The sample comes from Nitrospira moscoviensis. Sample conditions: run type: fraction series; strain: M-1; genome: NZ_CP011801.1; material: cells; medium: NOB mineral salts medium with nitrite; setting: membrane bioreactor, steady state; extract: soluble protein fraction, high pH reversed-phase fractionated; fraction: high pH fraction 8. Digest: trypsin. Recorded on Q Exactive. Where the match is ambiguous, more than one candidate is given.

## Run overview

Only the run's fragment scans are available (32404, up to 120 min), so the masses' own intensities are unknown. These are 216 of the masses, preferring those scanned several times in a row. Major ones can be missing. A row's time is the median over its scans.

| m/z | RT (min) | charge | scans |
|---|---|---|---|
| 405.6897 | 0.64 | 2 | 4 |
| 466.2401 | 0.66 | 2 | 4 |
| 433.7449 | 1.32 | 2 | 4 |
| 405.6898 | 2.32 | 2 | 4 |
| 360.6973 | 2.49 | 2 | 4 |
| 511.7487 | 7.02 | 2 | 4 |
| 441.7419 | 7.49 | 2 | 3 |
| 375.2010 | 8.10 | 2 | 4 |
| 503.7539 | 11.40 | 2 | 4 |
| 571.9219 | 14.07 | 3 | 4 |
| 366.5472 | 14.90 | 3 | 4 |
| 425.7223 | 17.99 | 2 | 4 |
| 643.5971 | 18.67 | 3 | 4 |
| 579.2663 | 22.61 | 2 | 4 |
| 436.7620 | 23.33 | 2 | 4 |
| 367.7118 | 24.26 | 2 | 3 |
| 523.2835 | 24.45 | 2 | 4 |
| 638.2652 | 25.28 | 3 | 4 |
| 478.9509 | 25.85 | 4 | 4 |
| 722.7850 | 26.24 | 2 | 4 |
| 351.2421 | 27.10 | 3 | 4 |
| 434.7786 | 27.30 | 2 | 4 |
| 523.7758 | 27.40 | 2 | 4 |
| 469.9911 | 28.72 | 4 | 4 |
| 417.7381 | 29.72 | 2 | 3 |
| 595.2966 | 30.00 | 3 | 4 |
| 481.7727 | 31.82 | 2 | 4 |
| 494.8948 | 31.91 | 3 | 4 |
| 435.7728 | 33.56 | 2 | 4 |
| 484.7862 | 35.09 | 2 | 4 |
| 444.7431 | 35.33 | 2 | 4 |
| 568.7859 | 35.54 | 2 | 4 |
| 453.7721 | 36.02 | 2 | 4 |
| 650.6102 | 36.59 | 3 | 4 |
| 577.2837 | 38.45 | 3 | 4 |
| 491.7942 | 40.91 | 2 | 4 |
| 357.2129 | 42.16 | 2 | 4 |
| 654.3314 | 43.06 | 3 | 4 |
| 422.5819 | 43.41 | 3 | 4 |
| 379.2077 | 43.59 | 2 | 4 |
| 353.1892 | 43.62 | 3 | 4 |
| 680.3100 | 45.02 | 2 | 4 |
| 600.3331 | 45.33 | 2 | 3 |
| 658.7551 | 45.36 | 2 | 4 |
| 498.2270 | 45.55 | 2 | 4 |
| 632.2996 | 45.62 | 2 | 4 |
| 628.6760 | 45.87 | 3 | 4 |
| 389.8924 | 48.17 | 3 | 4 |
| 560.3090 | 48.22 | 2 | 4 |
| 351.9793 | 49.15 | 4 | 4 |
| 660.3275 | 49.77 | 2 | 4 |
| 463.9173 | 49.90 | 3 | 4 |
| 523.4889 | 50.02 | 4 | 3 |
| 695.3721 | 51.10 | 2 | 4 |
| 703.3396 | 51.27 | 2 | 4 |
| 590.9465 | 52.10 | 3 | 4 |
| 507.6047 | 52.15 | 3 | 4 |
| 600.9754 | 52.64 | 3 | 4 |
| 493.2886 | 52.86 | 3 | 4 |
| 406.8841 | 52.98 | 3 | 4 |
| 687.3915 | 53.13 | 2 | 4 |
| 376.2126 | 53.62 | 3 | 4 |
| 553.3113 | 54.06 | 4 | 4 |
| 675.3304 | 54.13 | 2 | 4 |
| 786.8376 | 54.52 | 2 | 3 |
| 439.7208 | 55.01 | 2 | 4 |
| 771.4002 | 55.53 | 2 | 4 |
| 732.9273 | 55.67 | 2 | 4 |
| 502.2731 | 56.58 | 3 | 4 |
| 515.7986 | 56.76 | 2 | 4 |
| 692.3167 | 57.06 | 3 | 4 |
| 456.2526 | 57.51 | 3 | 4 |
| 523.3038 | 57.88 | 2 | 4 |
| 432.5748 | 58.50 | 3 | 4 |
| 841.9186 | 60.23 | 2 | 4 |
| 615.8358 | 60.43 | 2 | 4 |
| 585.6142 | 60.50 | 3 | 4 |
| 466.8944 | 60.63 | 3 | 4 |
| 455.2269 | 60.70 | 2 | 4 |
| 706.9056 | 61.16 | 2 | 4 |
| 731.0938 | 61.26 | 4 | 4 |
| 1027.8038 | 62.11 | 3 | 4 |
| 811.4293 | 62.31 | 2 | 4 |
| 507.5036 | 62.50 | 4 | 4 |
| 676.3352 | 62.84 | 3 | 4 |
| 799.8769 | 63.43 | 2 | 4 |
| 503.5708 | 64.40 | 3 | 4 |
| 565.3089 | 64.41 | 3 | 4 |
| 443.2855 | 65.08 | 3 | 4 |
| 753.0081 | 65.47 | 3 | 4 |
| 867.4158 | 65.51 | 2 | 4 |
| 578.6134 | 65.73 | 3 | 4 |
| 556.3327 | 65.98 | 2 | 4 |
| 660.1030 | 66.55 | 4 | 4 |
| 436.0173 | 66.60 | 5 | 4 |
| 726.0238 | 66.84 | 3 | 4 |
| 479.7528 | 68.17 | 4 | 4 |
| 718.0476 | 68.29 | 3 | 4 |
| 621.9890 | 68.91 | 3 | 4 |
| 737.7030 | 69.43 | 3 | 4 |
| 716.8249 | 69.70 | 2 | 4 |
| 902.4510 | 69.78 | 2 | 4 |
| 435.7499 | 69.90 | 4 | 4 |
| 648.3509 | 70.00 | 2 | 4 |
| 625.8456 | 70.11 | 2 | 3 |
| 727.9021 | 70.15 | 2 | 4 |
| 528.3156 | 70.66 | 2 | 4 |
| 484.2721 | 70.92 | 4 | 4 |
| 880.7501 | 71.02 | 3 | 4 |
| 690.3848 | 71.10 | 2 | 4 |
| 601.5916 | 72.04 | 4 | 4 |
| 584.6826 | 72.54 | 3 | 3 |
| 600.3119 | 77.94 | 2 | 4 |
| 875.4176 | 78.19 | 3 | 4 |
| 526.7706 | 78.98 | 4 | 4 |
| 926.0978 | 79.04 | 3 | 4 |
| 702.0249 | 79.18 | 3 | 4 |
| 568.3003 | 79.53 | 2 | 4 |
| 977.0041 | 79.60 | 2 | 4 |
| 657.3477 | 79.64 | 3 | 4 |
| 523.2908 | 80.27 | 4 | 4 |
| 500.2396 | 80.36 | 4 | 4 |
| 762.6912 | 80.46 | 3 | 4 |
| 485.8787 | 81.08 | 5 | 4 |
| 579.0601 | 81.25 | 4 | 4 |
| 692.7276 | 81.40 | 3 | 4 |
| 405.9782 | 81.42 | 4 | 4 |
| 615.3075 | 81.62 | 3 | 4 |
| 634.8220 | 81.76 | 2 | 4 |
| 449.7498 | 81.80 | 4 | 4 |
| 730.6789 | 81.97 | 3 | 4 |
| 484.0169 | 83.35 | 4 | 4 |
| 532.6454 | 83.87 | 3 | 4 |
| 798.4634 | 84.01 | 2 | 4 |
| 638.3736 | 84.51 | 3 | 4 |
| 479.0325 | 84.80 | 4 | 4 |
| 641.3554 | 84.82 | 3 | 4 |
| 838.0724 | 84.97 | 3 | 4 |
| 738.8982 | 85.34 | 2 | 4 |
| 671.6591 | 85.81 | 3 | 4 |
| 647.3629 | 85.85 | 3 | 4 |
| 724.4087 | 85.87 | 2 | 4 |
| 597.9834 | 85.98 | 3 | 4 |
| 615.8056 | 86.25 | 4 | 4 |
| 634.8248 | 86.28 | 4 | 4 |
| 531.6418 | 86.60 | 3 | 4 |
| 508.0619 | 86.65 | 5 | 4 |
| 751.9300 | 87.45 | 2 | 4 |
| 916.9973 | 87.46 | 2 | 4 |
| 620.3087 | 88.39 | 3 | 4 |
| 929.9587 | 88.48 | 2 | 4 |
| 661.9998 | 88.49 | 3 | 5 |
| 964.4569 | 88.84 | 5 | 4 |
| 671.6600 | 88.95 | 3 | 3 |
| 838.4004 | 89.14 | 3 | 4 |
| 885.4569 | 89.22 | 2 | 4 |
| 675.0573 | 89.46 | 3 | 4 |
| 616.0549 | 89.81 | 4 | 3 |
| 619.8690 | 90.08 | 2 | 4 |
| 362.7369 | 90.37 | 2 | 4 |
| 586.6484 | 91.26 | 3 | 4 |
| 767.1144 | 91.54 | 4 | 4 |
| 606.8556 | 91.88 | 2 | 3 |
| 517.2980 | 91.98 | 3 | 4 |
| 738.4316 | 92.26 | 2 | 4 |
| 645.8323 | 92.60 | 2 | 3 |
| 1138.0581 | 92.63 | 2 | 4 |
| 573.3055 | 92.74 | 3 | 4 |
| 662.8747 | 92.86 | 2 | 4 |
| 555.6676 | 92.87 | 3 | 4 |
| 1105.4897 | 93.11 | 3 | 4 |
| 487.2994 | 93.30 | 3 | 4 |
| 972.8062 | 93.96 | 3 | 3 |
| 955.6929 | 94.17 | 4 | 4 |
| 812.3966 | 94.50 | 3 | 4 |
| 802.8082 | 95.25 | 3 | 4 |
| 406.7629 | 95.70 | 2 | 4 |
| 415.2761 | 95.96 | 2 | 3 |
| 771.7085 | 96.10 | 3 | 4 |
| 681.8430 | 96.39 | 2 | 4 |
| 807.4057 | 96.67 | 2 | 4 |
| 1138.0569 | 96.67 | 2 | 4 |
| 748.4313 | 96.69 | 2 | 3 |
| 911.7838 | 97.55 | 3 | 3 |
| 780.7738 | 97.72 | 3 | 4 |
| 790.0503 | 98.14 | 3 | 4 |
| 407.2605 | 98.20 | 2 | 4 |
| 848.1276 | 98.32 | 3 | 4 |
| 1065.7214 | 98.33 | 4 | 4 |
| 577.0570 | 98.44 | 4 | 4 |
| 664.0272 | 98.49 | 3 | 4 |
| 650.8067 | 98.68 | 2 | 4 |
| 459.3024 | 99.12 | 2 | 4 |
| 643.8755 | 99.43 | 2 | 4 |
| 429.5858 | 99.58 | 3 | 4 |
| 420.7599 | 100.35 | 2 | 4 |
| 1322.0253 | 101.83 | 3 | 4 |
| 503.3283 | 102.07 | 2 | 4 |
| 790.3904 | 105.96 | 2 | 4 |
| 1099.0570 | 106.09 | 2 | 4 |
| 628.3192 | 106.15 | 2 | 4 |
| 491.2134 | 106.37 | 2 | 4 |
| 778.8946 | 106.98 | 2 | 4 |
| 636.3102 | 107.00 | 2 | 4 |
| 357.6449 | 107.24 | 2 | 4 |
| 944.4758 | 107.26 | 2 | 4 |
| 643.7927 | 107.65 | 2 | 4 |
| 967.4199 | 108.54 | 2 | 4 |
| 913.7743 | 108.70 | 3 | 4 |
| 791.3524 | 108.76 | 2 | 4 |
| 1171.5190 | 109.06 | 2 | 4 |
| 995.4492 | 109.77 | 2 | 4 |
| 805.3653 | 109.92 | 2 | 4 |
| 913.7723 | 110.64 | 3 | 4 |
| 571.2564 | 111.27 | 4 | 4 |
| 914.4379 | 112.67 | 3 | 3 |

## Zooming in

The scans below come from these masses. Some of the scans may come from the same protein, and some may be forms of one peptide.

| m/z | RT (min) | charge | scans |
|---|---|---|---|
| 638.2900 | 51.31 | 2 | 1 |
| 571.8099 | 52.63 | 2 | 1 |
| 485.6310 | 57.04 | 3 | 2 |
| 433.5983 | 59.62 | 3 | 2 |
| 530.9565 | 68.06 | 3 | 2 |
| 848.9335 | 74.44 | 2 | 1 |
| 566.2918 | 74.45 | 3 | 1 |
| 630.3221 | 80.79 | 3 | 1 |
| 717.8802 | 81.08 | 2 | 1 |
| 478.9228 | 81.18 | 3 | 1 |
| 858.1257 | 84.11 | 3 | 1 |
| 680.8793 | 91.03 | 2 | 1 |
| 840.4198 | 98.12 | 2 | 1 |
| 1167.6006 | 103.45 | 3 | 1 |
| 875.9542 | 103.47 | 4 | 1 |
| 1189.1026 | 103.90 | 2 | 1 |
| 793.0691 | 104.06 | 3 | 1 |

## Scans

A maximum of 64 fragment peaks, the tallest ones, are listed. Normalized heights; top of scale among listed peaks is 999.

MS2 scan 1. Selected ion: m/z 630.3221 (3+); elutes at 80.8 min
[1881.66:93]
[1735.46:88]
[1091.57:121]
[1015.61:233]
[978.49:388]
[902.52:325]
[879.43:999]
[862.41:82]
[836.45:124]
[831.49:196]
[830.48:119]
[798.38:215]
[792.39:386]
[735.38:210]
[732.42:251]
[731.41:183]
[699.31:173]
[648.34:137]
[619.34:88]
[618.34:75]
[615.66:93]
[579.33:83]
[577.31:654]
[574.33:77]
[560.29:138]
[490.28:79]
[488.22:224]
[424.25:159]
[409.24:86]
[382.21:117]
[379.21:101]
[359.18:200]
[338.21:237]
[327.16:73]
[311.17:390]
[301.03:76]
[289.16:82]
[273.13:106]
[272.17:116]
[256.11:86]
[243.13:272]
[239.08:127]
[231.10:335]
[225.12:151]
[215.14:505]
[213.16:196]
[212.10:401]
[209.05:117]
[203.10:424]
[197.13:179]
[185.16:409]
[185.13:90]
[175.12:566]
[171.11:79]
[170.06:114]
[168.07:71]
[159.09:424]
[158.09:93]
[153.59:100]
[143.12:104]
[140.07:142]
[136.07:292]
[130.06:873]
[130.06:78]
Candidate: TEWAPNVLVSGSAPTFGR, very strong
Source protein: RND efflux system, outer membrane factor lipoprotein (ttgC, A0A0K2G6B8)
Annotation: 158.09 [y1-NH3], 159.09 [immonium W], 175.12 [y1], 185.16 [internal-VL-CO], 203.10 [a2], 212.10 [internal-PN], 213.16 [internal-VL], 231.10 [b2], 289.16 [y5(2+)], 311.17 [internal-PNV], 359.18 [y7-H2O(2+)], 379.21 [y3], 382.21 [internal-APNV], 424.25 [internal-PNVL], 488.22 [b4], 560.29 [y5-NH3], 577.31 [y5], 648.34 [y6], 699.31 [b6], 735.38 [y7], 792.39 [y8], 798.38 [b7], 862.41 [y9-NH3], 879.43 [y9], 978.49 [y10], 1091.57 [y11]

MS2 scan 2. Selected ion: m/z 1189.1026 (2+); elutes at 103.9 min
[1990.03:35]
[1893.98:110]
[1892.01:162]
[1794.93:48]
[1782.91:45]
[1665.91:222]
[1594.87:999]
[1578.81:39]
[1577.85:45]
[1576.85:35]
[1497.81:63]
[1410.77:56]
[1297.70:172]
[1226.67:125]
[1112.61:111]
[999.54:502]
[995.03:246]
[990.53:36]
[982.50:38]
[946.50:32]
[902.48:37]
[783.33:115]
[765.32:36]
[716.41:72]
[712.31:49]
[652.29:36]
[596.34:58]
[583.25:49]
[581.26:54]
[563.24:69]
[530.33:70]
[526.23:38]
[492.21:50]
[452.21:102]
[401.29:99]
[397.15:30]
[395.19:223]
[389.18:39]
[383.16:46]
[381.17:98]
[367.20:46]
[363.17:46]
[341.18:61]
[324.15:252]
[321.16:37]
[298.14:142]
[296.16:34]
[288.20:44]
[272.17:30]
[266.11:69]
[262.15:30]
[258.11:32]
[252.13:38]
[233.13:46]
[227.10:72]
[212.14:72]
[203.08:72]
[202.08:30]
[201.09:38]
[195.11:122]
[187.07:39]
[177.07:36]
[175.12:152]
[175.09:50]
Candidate: MAEGPPEAPSLANLPWWELLR, very strong
Source protein: RND efflux system, outer membrane factor lipoprotein (ttgC, A0A0K2G6B8)
Annotation: 175.09 [a2], 175.12 [y1], 187.07 [internal-EG], 195.11 [internal-PP], 201.09 [internal-AE], 203.08 [b2], 227.10 [internal-PE], 252.13 [internal-GPP], 258.11 [internal-AEG], 288.20 [y2], 298.14 [internal-PEA], 324.15 [internal-PPE], 381.17 [internal-EGPP], 395.19 [internal-PPEA], 401.29 [y3], 530.33 [y4], 583.25 [b6], 596.34 [internal-PSLANL], 716.41 [y5], 765.32 [b8-H2O], 783.33 [b8], 902.48 [y6], 946.50 [y16(2+)], 982.50 [y7-NH3], 995.03 [y17(2+)], 999.54 [y7], 1112.61 [y8], 1226.67 [y9], 1297.70 [y10], 1410.77 [y11], 1497.81 [y12], 1576.85 [y13-H2O], 1577.85 [y13-NH3], 1594.87 [y13], 1665.91 [y14], 1794.93 [y15], 1892.01 [y16]

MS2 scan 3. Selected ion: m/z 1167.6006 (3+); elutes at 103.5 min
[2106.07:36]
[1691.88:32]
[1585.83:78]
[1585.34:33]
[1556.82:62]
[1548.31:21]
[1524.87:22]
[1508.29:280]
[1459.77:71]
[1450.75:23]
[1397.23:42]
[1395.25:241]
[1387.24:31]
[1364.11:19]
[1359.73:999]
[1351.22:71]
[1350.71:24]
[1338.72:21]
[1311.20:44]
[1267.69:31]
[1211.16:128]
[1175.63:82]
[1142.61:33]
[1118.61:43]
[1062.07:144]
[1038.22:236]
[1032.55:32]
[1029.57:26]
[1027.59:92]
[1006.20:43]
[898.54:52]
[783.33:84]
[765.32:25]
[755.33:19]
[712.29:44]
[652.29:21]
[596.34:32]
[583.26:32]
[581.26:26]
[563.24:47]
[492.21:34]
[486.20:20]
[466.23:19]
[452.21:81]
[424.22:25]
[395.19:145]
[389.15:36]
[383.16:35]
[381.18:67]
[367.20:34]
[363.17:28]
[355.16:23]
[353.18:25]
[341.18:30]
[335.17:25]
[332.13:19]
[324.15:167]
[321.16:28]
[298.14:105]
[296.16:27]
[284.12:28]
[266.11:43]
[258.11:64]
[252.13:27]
Compared with scan 2, this peptide measures about 1123.59 Da heavier. Shared peaks include that scan's b6 and b8. Shifted by that mass, divided by the ion's charge: that scan's y3 to 1524.87 (y12 here), y16(2+) to 1508.29 (y25(2+) here), y17(2+) to 1556.82 (y26(2+) here).
Candidate: MAEGPPEAPSLANLPWWELLRDEQLQQLIR, very strong
Source protein: RND efflux system, outer membrane factor lipoprotein (ttgC, A0A0K2G6B8)
Annotation: 252.13 [internal-GPP], 258.11 [internal-EQ], 266.11 [internal-EGP-H2O], 284.12 [internal-EGP], 298.14 [internal-PEA], 324.15 [internal-PPE], 332.13 [b3], 355.16 [internal-AEGP], 381.18 [internal-EGPP], 389.15 [b4], 395.19 [internal-PPEA], 486.20 [b5], 583.26 [b6], 596.34 [internal-PSLANL], 712.29 [b7], 755.33 [a8], 765.32 [b8-H2O], 783.33 [b8], 898.54 [y7], 1027.59 [y8], 1062.07 [y16(2+)], 1118.61 [y17(2+)], 1142.61 [y9], 1175.63 [y18(2+)], 1211.16 [y19(2+)], 1267.69 [y20(2+)], 1311.20 [y21(2+)], 1350.71 [y22-H2O(2+)], 1351.22 [y22-NH3(2+)], 1359.73 [y22(2+)], 1395.25 [y23(2+)], 1450.75 [y24-H2O(2+)], 1459.77 [y24(2+)], 1508.29 [y25(2+)], 1524.87 [y12], 1548.31 [y26-NH3(2+)], 1556.82 [y26(2+)], 1585.34 [y27(2+)], 2106.07 [y16-NH3]

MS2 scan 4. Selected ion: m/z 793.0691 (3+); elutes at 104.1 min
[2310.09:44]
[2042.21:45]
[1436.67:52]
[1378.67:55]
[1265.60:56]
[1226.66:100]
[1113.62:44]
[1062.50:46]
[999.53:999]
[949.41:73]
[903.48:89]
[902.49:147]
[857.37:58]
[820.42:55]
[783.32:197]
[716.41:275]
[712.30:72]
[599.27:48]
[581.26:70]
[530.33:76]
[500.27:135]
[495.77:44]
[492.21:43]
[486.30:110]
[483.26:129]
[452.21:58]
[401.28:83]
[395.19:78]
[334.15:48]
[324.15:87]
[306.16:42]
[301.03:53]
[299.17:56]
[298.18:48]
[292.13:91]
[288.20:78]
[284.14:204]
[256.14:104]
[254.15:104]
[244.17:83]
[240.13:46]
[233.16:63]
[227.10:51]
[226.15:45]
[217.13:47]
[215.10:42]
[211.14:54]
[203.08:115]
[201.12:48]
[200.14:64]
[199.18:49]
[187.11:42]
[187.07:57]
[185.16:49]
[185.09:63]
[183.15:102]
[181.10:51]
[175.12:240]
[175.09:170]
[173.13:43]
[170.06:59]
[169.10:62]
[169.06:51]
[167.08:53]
The same neutral mass as scan 2, at another charge and at about the same time. The peaks in common include that scan's y1, y2, y3, y4, y5, y6, y7 and y9.
Candidate: MAEGPPEAPSLANLPWWELLR, very strong
Source protein: RND efflux system, outer membrane factor lipoprotein (ttgC, A0A0K2G6B8)
Annotation: 167.08 [internal-PS-H2O], 169.06 [internal-EG-H2O], 169.10 [internal-AP], 173.13 [internal-SL-CO], 175.09 [a2], 175.12 [y1], 183.15 [internal-LP-CO], 185.09 [internal-PS], 187.07 [internal-EG], 201.12 [internal-SL], 203.08 [b2], 211.14 [internal-LP], 227.10 [internal-PE], 256.14 [internal-PW-CO], 284.14 [internal-PW], 288.20 [y2], 298.18 [internal-PSL], 299.17 [internal-LAN], 324.15 [internal-PPE], 395.19 [internal-PPEA], 401.28 [y3], 483.26 [internal-PSLAN], 500.27 [y7(2+)], 530.33 [y4], 712.30 [b7], 716.41 [y5], 783.32 [b8], 902.49 [y6], 949.41 [b10-H2O], 999.53 [y7], 1062.50 [b11-H2O], 1226.66 [y9], 1265.60 [b13], 1378.67 [b14]

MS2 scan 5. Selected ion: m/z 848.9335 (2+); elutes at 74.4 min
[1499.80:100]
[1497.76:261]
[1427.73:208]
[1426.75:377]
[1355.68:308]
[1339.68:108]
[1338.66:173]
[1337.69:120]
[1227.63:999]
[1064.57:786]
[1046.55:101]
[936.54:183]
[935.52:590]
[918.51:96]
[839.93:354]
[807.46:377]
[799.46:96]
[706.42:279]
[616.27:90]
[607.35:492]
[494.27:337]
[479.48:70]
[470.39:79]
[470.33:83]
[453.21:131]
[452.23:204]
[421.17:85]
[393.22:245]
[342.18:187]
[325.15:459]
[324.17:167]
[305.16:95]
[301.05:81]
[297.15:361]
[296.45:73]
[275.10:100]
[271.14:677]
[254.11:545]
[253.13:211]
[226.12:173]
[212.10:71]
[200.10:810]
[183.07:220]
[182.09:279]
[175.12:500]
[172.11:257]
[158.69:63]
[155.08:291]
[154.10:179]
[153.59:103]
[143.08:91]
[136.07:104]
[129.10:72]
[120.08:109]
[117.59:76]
Candidate: QAAAQYEQTVLTAFR, very strong
Source protein: RND efflux system, outer membrane factor lipoprotein (ttgC, A0A0K2G6B8)
Annotation: 120.08 [immonium F], 136.07 [immonium Y], 143.08 [internal-AA], 172.11 [a2], 175.12 [y1], 182.09 [b2-H2O], 183.07 [b2-NH3], 200.10 [b2], 253.13 [b3-H2O], 254.11 [b3-NH3], 271.14 [b3], 305.16 [y2-NH3], 324.17 [b4-H2O], 325.15 [b4-NH3], 342.18 [b4], 393.22 [y3], 421.17 [internal-QYE], 452.23 [b5-H2O], 453.21 [b5-NH3], 494.27 [y4], 607.35 [y5], 616.27 [b6-NH3], 706.42 [y6], 807.46 [y7], 839.93 [p-H2O(2+)], 918.51 [y8-NH3], 935.52 [y8], 1046.55 [y9-H2O], 1064.57 [y9], 1227.63 [y10], 1337.69 [y11-H2O], 1338.66 [y11-NH3], 1355.68 [y11], 1426.75 [y12], 1497.76 [y13]

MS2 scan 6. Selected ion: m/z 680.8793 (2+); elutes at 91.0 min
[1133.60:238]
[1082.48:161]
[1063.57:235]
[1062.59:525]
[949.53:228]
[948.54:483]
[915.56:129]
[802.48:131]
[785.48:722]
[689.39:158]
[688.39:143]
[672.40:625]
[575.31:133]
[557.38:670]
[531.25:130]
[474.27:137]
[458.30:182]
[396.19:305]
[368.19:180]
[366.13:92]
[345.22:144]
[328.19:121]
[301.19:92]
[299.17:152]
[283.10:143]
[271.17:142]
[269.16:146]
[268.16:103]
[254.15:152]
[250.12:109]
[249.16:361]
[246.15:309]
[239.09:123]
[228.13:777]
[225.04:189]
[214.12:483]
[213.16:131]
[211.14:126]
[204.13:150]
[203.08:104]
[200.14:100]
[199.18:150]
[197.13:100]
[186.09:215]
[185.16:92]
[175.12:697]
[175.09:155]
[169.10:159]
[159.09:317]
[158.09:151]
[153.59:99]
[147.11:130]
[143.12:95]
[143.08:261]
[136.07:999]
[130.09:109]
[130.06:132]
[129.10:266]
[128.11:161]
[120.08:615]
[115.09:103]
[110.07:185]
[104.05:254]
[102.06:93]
Candidate: GGLANYLDVLVAR, very strong
Source protein: RND efflux system, outer membrane factor lipoprotein (ttgC, A0A0K2G6B8)
Annotation: 136.07 [immonium Y], 158.09 [y1-NH3], 175.12 [y1], 185.16 [internal-VL-CO], 186.09 [internal-AN], 200.14 [a3], 213.16 [internal-VL], 228.13 [b3], 246.15 [y2], 271.17 [a4], 299.17 [b4], 328.19 [y6-NH3(2+)], 345.22 [y3], 396.19 [b5-NH3], 458.30 [y4], 557.38 [y5], 672.40 [y6], 785.48 [y7], 948.54 [y8], 1062.59 [y9]
Probable second peptide in the scan: AAAMVLIITGNVGK, charge 2, m/z 679.39; its peaks: 143.08 [b2], 147.11 [y1], 204.13 [y2], 214.12 [b3], 474.27 [y5], 575.31 [y6], 688.39 [y7]

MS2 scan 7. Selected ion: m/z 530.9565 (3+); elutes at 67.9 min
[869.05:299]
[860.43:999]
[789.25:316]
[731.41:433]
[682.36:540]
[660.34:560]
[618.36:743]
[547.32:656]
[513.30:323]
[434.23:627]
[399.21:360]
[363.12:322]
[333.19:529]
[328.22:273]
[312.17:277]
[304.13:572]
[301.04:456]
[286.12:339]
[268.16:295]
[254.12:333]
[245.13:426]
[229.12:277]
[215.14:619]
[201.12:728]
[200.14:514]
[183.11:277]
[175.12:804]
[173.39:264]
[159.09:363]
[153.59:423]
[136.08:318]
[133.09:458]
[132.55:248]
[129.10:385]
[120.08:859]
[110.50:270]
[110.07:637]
Candidate: RNLFEAELALTGTR, very strong
Source protein: RND efflux system, outer membrane factor lipoprotein (ttgC, A0A0K2G6B8)
Annotation: 120.08 [immonium F], 175.12 [y1], 254.12 [b2-NH3], 333.19 [y3], 434.23 [y4], 547.32 [y5], 618.36 [y6], 660.34 [b5], 860.43 [b7]

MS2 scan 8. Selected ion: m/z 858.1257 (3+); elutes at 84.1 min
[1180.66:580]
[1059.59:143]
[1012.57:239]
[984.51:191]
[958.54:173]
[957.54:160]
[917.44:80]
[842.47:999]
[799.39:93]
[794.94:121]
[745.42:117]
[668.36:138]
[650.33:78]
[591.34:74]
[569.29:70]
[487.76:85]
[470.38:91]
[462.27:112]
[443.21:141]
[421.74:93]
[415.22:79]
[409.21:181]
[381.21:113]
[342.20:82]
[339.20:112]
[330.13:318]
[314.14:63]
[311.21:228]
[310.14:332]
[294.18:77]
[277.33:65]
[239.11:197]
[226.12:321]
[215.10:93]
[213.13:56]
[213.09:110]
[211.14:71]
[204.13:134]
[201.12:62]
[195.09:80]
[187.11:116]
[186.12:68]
Candidate: GKPLTEQVMPPDVPAGLPSELLQR, strong
Source protein: RND efflux system, outer membrane factor lipoprotein (ttgC, A0A0K2G6B8)
Annotation: 186.12 [b2], 226.12 [internal-PAG], 310.14 [internal-PPD], 339.20 [internal-PAGL], 409.21 [internal-PPDV], 421.74 [y7(2+)], 569.29 [internal-PLTEQ], 668.36 [internal-PLTEQV], 745.42 [y6], 794.94 [y15(2+)], 842.47 [y7], 984.51 [b9], 1012.57 [y9], 1180.66 [y11]
Probable second peptide in the scan: DVDLIVTPVTPTPAFK, charge 2, m/z 856.97; its peaks: 215.10 [b2], 294.18 [y2], 330.13 [b3], 443.21 [b4], 462.27 [y4], 957.54 [y9]

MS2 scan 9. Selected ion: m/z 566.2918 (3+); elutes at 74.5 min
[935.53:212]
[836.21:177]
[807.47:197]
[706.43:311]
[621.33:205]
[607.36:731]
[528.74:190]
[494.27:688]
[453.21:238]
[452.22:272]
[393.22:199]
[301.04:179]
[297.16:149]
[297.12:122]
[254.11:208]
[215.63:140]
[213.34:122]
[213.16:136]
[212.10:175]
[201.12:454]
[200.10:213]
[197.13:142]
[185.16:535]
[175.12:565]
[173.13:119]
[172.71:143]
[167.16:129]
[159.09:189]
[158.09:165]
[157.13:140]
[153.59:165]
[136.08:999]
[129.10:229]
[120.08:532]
Same neutral mass as scan 5, at another charge and at about the same time. Shared peaks include scan 5's b2, y1, y3, y4, y5, y6, y7 and y8.
Candidate: QAAAQYEQTVLTAFR, very strong
Source protein: RND efflux system, outer membrane factor lipoprotein (ttgC, A0A0K2G6B8)
Annotation: 120.08 [immonium F], 136.08 [immonium Y], 158.09 [y1-NH3], 173.13 [internal-TV-CO], 175.12 [y1], 185.16 [internal-VL-CO], 200.10 [b2], 201.12 [internal-TV], 213.16 [internal-VL], 254.11 [b3-NH3], 393.22 [y3], 452.22 [b5-H2O], 453.21 [b5-NH3], 494.27 [y4], 607.36 [y5], 706.43 [y6], 807.47 [y7], 935.53 [y8]

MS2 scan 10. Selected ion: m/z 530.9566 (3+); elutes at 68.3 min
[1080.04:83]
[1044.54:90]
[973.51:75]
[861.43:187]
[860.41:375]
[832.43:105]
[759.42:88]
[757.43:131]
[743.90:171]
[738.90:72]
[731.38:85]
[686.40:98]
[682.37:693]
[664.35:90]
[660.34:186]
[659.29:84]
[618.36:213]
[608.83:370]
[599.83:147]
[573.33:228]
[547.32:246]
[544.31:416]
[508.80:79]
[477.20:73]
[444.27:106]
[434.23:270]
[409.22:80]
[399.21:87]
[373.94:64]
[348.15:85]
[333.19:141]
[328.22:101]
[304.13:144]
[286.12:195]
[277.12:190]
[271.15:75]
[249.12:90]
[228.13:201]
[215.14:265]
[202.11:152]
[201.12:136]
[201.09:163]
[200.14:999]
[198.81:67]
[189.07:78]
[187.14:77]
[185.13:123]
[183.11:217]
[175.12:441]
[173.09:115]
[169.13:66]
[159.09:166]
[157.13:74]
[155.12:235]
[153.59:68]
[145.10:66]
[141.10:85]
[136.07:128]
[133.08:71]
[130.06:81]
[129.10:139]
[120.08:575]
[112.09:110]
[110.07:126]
Candidate: NLFEAELALTGTRR, moderate; or RNLFEAELALTGTR, very weak
Different peptides fit this precursor.
Annotation (first sequence): 112.09 [immonium R-NH3], 120.08 [immonium F], 175.12 [y1], 200.14 [a2], 228.13 [b2], 348.15 [internal-FEA], 444.27 [y8(2+)], 477.20 [internal-FEAE], 508.80 [y9(2+)], 544.31 [y10(2+)], 599.83 [y11-H2O(2+)], 608.83 [y11(2+)], 682.37 [y12(2+)], 757.43 [y7-NH3]

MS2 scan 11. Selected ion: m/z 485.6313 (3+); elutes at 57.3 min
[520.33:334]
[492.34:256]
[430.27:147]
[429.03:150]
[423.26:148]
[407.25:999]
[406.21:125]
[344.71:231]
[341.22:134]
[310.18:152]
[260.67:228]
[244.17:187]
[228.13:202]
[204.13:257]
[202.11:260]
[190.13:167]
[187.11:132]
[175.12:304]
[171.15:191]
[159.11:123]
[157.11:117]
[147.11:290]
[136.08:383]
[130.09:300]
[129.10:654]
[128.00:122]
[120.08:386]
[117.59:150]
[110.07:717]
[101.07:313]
Candidate: RLHLVSVVQLYK, strong
Source protein: RND efflux system, outer membrane factor lipoprotein (ttgC, A0A0K2G6B8)
Annotation: 101.07 [immonium Q], 110.07 [immonium H], 129.10 [y1-H2O], 130.09 [y1-NH3], 136.08 [immonium Y], 147.11 [y1], 159.11 [internal-VS-CO], 187.11 [internal-VS], 204.13 [b3(2+)], 228.13 [internal-VQ], 260.67 [b4(2+)], 310.18 [y2], 341.22 [internal-VQL], 344.71 [b6-H2O(2+)], 407.25 [b3], 423.26 [y3], 492.34 [a4], 520.33 [b4]

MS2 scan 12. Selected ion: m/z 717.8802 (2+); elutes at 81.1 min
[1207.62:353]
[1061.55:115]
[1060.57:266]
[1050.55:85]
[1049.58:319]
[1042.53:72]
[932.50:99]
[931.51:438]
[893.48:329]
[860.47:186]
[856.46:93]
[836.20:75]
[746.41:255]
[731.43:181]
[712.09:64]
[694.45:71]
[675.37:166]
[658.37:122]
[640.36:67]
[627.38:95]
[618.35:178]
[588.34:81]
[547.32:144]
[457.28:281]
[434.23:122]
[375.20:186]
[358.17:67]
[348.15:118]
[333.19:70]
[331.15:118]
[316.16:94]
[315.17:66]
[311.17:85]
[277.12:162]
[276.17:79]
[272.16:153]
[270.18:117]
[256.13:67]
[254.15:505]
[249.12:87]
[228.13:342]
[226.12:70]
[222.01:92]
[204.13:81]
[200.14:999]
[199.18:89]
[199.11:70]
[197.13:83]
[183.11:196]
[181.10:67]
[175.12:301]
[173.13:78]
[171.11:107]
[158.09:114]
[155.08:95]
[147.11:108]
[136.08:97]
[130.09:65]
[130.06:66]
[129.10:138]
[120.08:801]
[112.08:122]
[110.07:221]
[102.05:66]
Compared with scan 7, this peptide measures about 156.10 Da lighter. Shared peaks include that scan's y1, y3, y4, y5 and y6.
Candidate: NLFEAELALTGTR, very strong
Source protein: RND efflux system, outer membrane factor lipoprotein (ttgC, A0A0K2G6B8)
Annotation: 102.05 [immonium E], 120.08 [immonium F], 158.09 [y1-NH3], 175.12 [y1], 200.14 [a2], 228.13 [b2], 249.12 [internal-FE-CO], 254.15 [internal-LTG-H2O], 272.16 [internal-LTG], 276.17 [y2], 277.12 [internal-FE], 315.17 [y3-H2O], 316.16 [y3-NH3], 333.19 [y3], 348.15 [internal-FEA], 358.17 [b3-NH3], 375.20 [b3], 434.23 [y4], 547.32 [y5], 618.35 [y6], 731.43 [y7], 860.47 [y8], 931.51 [y9], 1042.53 [y10-H2O], 1060.57 [y10], 1207.62 [y11]

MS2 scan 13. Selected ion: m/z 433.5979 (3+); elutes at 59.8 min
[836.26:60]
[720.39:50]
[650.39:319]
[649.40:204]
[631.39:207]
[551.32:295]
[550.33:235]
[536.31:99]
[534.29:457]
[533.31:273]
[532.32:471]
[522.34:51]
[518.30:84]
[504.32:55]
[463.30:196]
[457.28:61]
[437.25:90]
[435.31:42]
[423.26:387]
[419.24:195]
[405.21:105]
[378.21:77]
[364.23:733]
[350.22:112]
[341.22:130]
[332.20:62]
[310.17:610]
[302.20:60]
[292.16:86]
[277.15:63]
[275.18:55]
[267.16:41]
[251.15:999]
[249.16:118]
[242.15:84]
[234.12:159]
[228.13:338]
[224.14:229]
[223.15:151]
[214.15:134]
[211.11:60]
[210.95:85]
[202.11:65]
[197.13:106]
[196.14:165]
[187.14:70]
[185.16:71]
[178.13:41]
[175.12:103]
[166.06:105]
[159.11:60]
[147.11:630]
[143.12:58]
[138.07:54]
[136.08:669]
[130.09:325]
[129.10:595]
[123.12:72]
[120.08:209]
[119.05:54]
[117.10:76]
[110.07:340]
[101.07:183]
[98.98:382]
Against scan 11, the neutral mass is about 156.10 Da lighter. The peaks in common include scan 11's y1, y2 and y3. Moved by the same mass: scan 11's b3 to 251.15 (b2 here), b4 to 364.23 (b3 here).
Candidate: LHLVSVVQLYK, very strong
Source protein: RND efflux system, outer membrane factor lipoprotein (ttgC, A0A0K2G6B8)
Annotation: 101.07 [immonium Q], 110.07 [immonium H], 129.10 [y1-H2O], 130.09 [y1-NH3], 136.08 [immonium Y], 147.11 [y1], 214.15 [internal-QL-CO], 223.15 [a2], 228.13 [internal-VQ], 242.15 [internal-QL], 249.16 [internal-LY-CO], 251.15 [b2], 277.15 [internal-LY], 292.16 [y2-H2O], 310.17 [y2], 341.22 [internal-VQL], 350.22 [y9(3+)], 364.23 [b3], 405.21 [internal-QLY], 423.26 [y3], 435.31 [a4], 437.25 [internal-HLVS], 463.30 [b4], 522.34 [a5], 532.32 [b5-H2O], 533.31 [y4-H2O], 534.29 [y4-NH3], 550.33 [b5], 551.32 [y4], 631.39 [b6-H2O], 649.40 [b6], 650.39 [y5]

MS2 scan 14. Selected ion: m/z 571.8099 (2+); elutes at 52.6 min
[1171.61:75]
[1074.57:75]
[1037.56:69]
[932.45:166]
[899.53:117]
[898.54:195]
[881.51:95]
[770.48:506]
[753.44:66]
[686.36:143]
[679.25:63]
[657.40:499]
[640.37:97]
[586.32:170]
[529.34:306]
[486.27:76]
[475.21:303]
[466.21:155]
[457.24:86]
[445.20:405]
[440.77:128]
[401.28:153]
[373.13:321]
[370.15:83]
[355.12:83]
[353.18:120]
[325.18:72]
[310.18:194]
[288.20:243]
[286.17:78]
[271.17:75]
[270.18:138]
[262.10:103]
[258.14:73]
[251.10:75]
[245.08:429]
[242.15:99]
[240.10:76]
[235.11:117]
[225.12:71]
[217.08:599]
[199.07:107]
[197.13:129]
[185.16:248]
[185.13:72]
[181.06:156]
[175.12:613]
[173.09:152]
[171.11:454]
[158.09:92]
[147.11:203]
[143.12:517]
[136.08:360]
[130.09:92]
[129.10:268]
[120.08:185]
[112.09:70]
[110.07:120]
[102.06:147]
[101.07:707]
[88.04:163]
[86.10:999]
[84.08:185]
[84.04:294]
Candidate: DEQLQQLIR, very strong
Source protein: RND efflux system, outer membrane factor lipoprotein (ttgC, A0A0K2G6B8)
Annotation: 84.04 [immonium E-H2O], 86.10 [immonium L/I], 88.04 [a1], 101.07 [immonium Q], 102.06 [immonium E], 112.09 [immonium R-NH3], 158.09 [y1-NH3], 175.12 [y1], 217.08 [a2], 242.15 [internal-QL], 245.08 [b2], 271.17 [y2-NH3], 288.20 [y2], 355.12 [b3-H2O], 373.13 [b3], 401.28 [y3], 529.34 [y4], 640.37 [y5-NH3], 657.40 [y5], 770.48 [y6], 881.51 [y7-NH3], 898.54 [y7]

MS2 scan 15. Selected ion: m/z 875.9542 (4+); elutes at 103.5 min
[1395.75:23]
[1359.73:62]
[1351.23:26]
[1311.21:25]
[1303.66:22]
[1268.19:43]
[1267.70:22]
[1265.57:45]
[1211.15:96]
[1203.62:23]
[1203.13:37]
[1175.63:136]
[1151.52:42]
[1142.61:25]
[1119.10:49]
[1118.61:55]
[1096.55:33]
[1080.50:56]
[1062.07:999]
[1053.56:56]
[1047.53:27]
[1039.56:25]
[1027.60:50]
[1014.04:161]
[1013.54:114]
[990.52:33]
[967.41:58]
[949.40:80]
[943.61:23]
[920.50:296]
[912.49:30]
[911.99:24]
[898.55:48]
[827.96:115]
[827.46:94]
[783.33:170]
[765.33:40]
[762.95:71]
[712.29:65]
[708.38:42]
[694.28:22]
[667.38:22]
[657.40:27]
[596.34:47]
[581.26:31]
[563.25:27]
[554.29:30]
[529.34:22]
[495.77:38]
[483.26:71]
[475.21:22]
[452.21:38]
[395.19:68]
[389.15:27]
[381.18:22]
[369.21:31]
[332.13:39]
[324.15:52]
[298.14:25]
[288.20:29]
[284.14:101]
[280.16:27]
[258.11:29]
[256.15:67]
The same neutral mass as scan 3, in a different charge state and at about the same time. Shared peaks include scan 3's y9, y16(2+), y17(2+), y18(2+), y19(2+), y20(2+), y21(2+) and y22(2+).
Candidate: MAEGPPEAPSLANLPWWELLRDEQLQQLIR, very strong
Source protein: RND efflux system, outer membrane factor lipoprotein (ttgC, A0A0K2G6B8)
Annotation: 258.11 [internal-EQ], 284.14 [internal-PW], 288.20 [y2], 298.14 [internal-PEA], 324.15 [internal-PPE], 332.13 [b3], 369.21 [internal-APSL], 381.18 [internal-EGPP], 389.15 [b4], 395.19 [internal-PPEA], 483.26 [internal-PSLAN], 529.34 [y4], 596.34 [internal-PSLANL], 657.40 [y5], 694.28 [b7-H2O], 708.38 [y16(3+)], 712.29 [b7], 762.95 [y12(2+)], 765.33 [b8-H2O], 783.33 [b8], 827.46 [y13(2+)], 827.96 [y13(2+) isotope], 898.55 [y7], 911.99 [y14-NH3(2+)], 912.49 [y14-NH3(2+) isotope], 920.50 [y14(2+)], 949.40 [b10-H2O], 967.41 [b10], 1013.54 [y15(2+)], 1014.04 [y15(2+) isotope], 1027.60 [y8], 1053.56 [y16-NH3(2+)], 1062.07 [y16(2+)], 1080.50 [b11], 1118.61 [y17(2+)], 1142.61 [y9], 1151.52 [b12], 1175.63 [y18(2+)], 1211.15 [y19(2+)], 1265.57 [b13], 1267.70 [y20(2+)], 1268.19 [y20(2+) isotope], 1311.21 [y21(2+)], 1351.23 [y22-NH3(2+)], 1359.73 [y22(2+)]

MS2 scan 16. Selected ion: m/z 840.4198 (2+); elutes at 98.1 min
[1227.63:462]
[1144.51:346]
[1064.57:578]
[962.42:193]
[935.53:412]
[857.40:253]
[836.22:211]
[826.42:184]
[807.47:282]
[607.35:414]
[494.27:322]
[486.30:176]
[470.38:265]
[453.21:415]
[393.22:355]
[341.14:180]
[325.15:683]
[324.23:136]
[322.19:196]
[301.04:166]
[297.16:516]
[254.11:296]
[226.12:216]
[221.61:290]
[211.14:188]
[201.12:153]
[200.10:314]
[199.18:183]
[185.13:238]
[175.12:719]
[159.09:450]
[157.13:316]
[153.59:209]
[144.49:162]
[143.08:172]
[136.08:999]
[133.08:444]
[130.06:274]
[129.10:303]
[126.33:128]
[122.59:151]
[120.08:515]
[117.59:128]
Against scan 5, the neutral mass is about 17.03 Da lighter. Shared peaks include scan 5's y1, y3, y4, y5, y7, y8, y9 and y10. Moved by the same mass: that scan's b3 to 254.11, b4 to 325.15.
Candidate: (-17.03)-QAAAQYEQTVLTAFR, very strong
Source protein: RND efflux system, outer membrane factor lipoprotein (ttgC, A0A0K2G6B8)
Annotation: 120.08 [immonium F], 136.08 [immonium Y], 143.08 [internal-AA], 175.12 [y1], 200.10 [internal-AQ], 201.12 [internal-TV], 226.12 [a3], 254.11 [b3], 297.16 [a4], 322.19 [y2], 325.15 [b4], 393.22 [y3], 453.21 [b5], 494.27 [y4], 607.35 [y5], 807.47 [y7], 935.53 [y8], 1064.57 [y9], 1227.63 [y10]

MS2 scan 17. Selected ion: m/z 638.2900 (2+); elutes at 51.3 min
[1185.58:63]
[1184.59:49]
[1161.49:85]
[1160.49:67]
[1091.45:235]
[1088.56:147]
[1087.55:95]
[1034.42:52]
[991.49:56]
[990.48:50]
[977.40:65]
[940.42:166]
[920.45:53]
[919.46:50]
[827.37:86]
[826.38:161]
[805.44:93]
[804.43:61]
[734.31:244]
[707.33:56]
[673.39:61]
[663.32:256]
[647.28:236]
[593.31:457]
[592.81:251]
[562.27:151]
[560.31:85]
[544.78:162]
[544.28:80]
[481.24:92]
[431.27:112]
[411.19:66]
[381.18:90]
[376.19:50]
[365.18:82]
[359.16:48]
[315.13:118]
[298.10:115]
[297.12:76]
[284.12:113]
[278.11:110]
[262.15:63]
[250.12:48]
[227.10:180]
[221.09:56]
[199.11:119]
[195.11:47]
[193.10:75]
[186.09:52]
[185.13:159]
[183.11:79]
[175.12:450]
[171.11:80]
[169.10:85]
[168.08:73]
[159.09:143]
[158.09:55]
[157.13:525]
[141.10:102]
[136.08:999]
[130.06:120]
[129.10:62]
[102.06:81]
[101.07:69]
Candidate: ALGGGWSPEMDR, very strong
Source protein: RND efflux system, outer membrane factor lipoprotein (ttgC, A0A0K2G6B8)
Annotation: 102.06 [immonium E], 157.13 [a2], 158.09 [y1-NH3], 159.09 [immonium W], 175.12 [y1], 185.13 [b2], 647.28 [y5], 734.31 [y6], 977.40 [y8], 1034.42 [y9], 1091.45 [y10]

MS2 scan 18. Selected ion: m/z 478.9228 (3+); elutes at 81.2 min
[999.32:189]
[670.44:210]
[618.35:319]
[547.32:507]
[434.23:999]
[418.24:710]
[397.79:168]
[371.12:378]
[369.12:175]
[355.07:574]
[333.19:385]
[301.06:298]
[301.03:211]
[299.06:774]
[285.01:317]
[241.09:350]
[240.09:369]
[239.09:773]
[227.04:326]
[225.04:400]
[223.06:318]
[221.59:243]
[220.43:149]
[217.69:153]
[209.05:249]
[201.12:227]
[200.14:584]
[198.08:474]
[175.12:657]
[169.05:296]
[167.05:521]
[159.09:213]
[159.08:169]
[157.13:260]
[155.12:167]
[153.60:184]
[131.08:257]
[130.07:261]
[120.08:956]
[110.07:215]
The same neutral mass as scan 12, in a different charge state and at about the same time. Shared peaks include scan 12's y1, y3, y4, y5 and y6.
Candidate: NLFEAELALTGTR, strong
Source protein: RND efflux system, outer membrane factor lipoprotein (ttgC, A0A0K2G6B8)
Annotation: 120.08 [immonium F], 175.12 [y1], 200.14 [a2], 333.19 [y3], 434.23 [y4], 547.32 [y5], 618.35 [y6]

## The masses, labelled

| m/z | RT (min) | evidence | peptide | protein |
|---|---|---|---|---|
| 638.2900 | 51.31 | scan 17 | ALGGGWSPEMDR | ttgC |
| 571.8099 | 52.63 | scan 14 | DEQLQQLIR | ttgC |
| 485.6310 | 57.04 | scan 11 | RLHLVSVVQLYK | ttgC |
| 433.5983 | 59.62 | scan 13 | LHLVSVVQLYK | ttgC |
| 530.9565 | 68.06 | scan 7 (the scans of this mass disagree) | RNLFEAELALTGTR | ttgC |
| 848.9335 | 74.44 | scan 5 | QAAAQYEQTVLTAFR | ttgC |
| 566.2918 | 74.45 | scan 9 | QAAAQYEQTVLTAFR | ttgC |
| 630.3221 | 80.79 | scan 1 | TEWAPNVLVSGSAPTFGR | ttgC |
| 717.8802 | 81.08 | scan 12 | NLFEAELALTGTR | ttgC |
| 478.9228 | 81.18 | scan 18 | NLFEAELALTGTR | ttgC |
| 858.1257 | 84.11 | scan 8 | GKPLTEQVMPPDVPAGLPSELLQR | ttgC |
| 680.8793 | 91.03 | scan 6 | GGLANYLDVLVAR | ttgC |
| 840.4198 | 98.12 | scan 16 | (-17.03)-QAAAQYEQTVLTAFR | ttgC |
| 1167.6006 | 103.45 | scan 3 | MAEGPPEAPSLANLPWWELLRDEQLQQLIR | ttgC |
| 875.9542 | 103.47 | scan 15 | MAEGPPEAPSLANLPWWELLRDEQLQQLIR | ttgC |
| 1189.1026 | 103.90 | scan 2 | MAEGPPEAPSLANLPWWELLR | ttgC |
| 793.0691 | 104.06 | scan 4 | MAEGPPEAPSLANLPWWELLR | ttgC |

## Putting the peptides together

- Scans 1, 2, 3, 4, 5, 6, 7, 8, 9, 11, 12, 13, 14, 15, 16, 17 and 18: 12 peptides of RND efflux system, outer membrane factor lipoprotein (ttgC, A0A0K2G6B8). These scans cover residues 42-71, 99-116, 263-286, 368-382 and 421-471 of its 478 residues.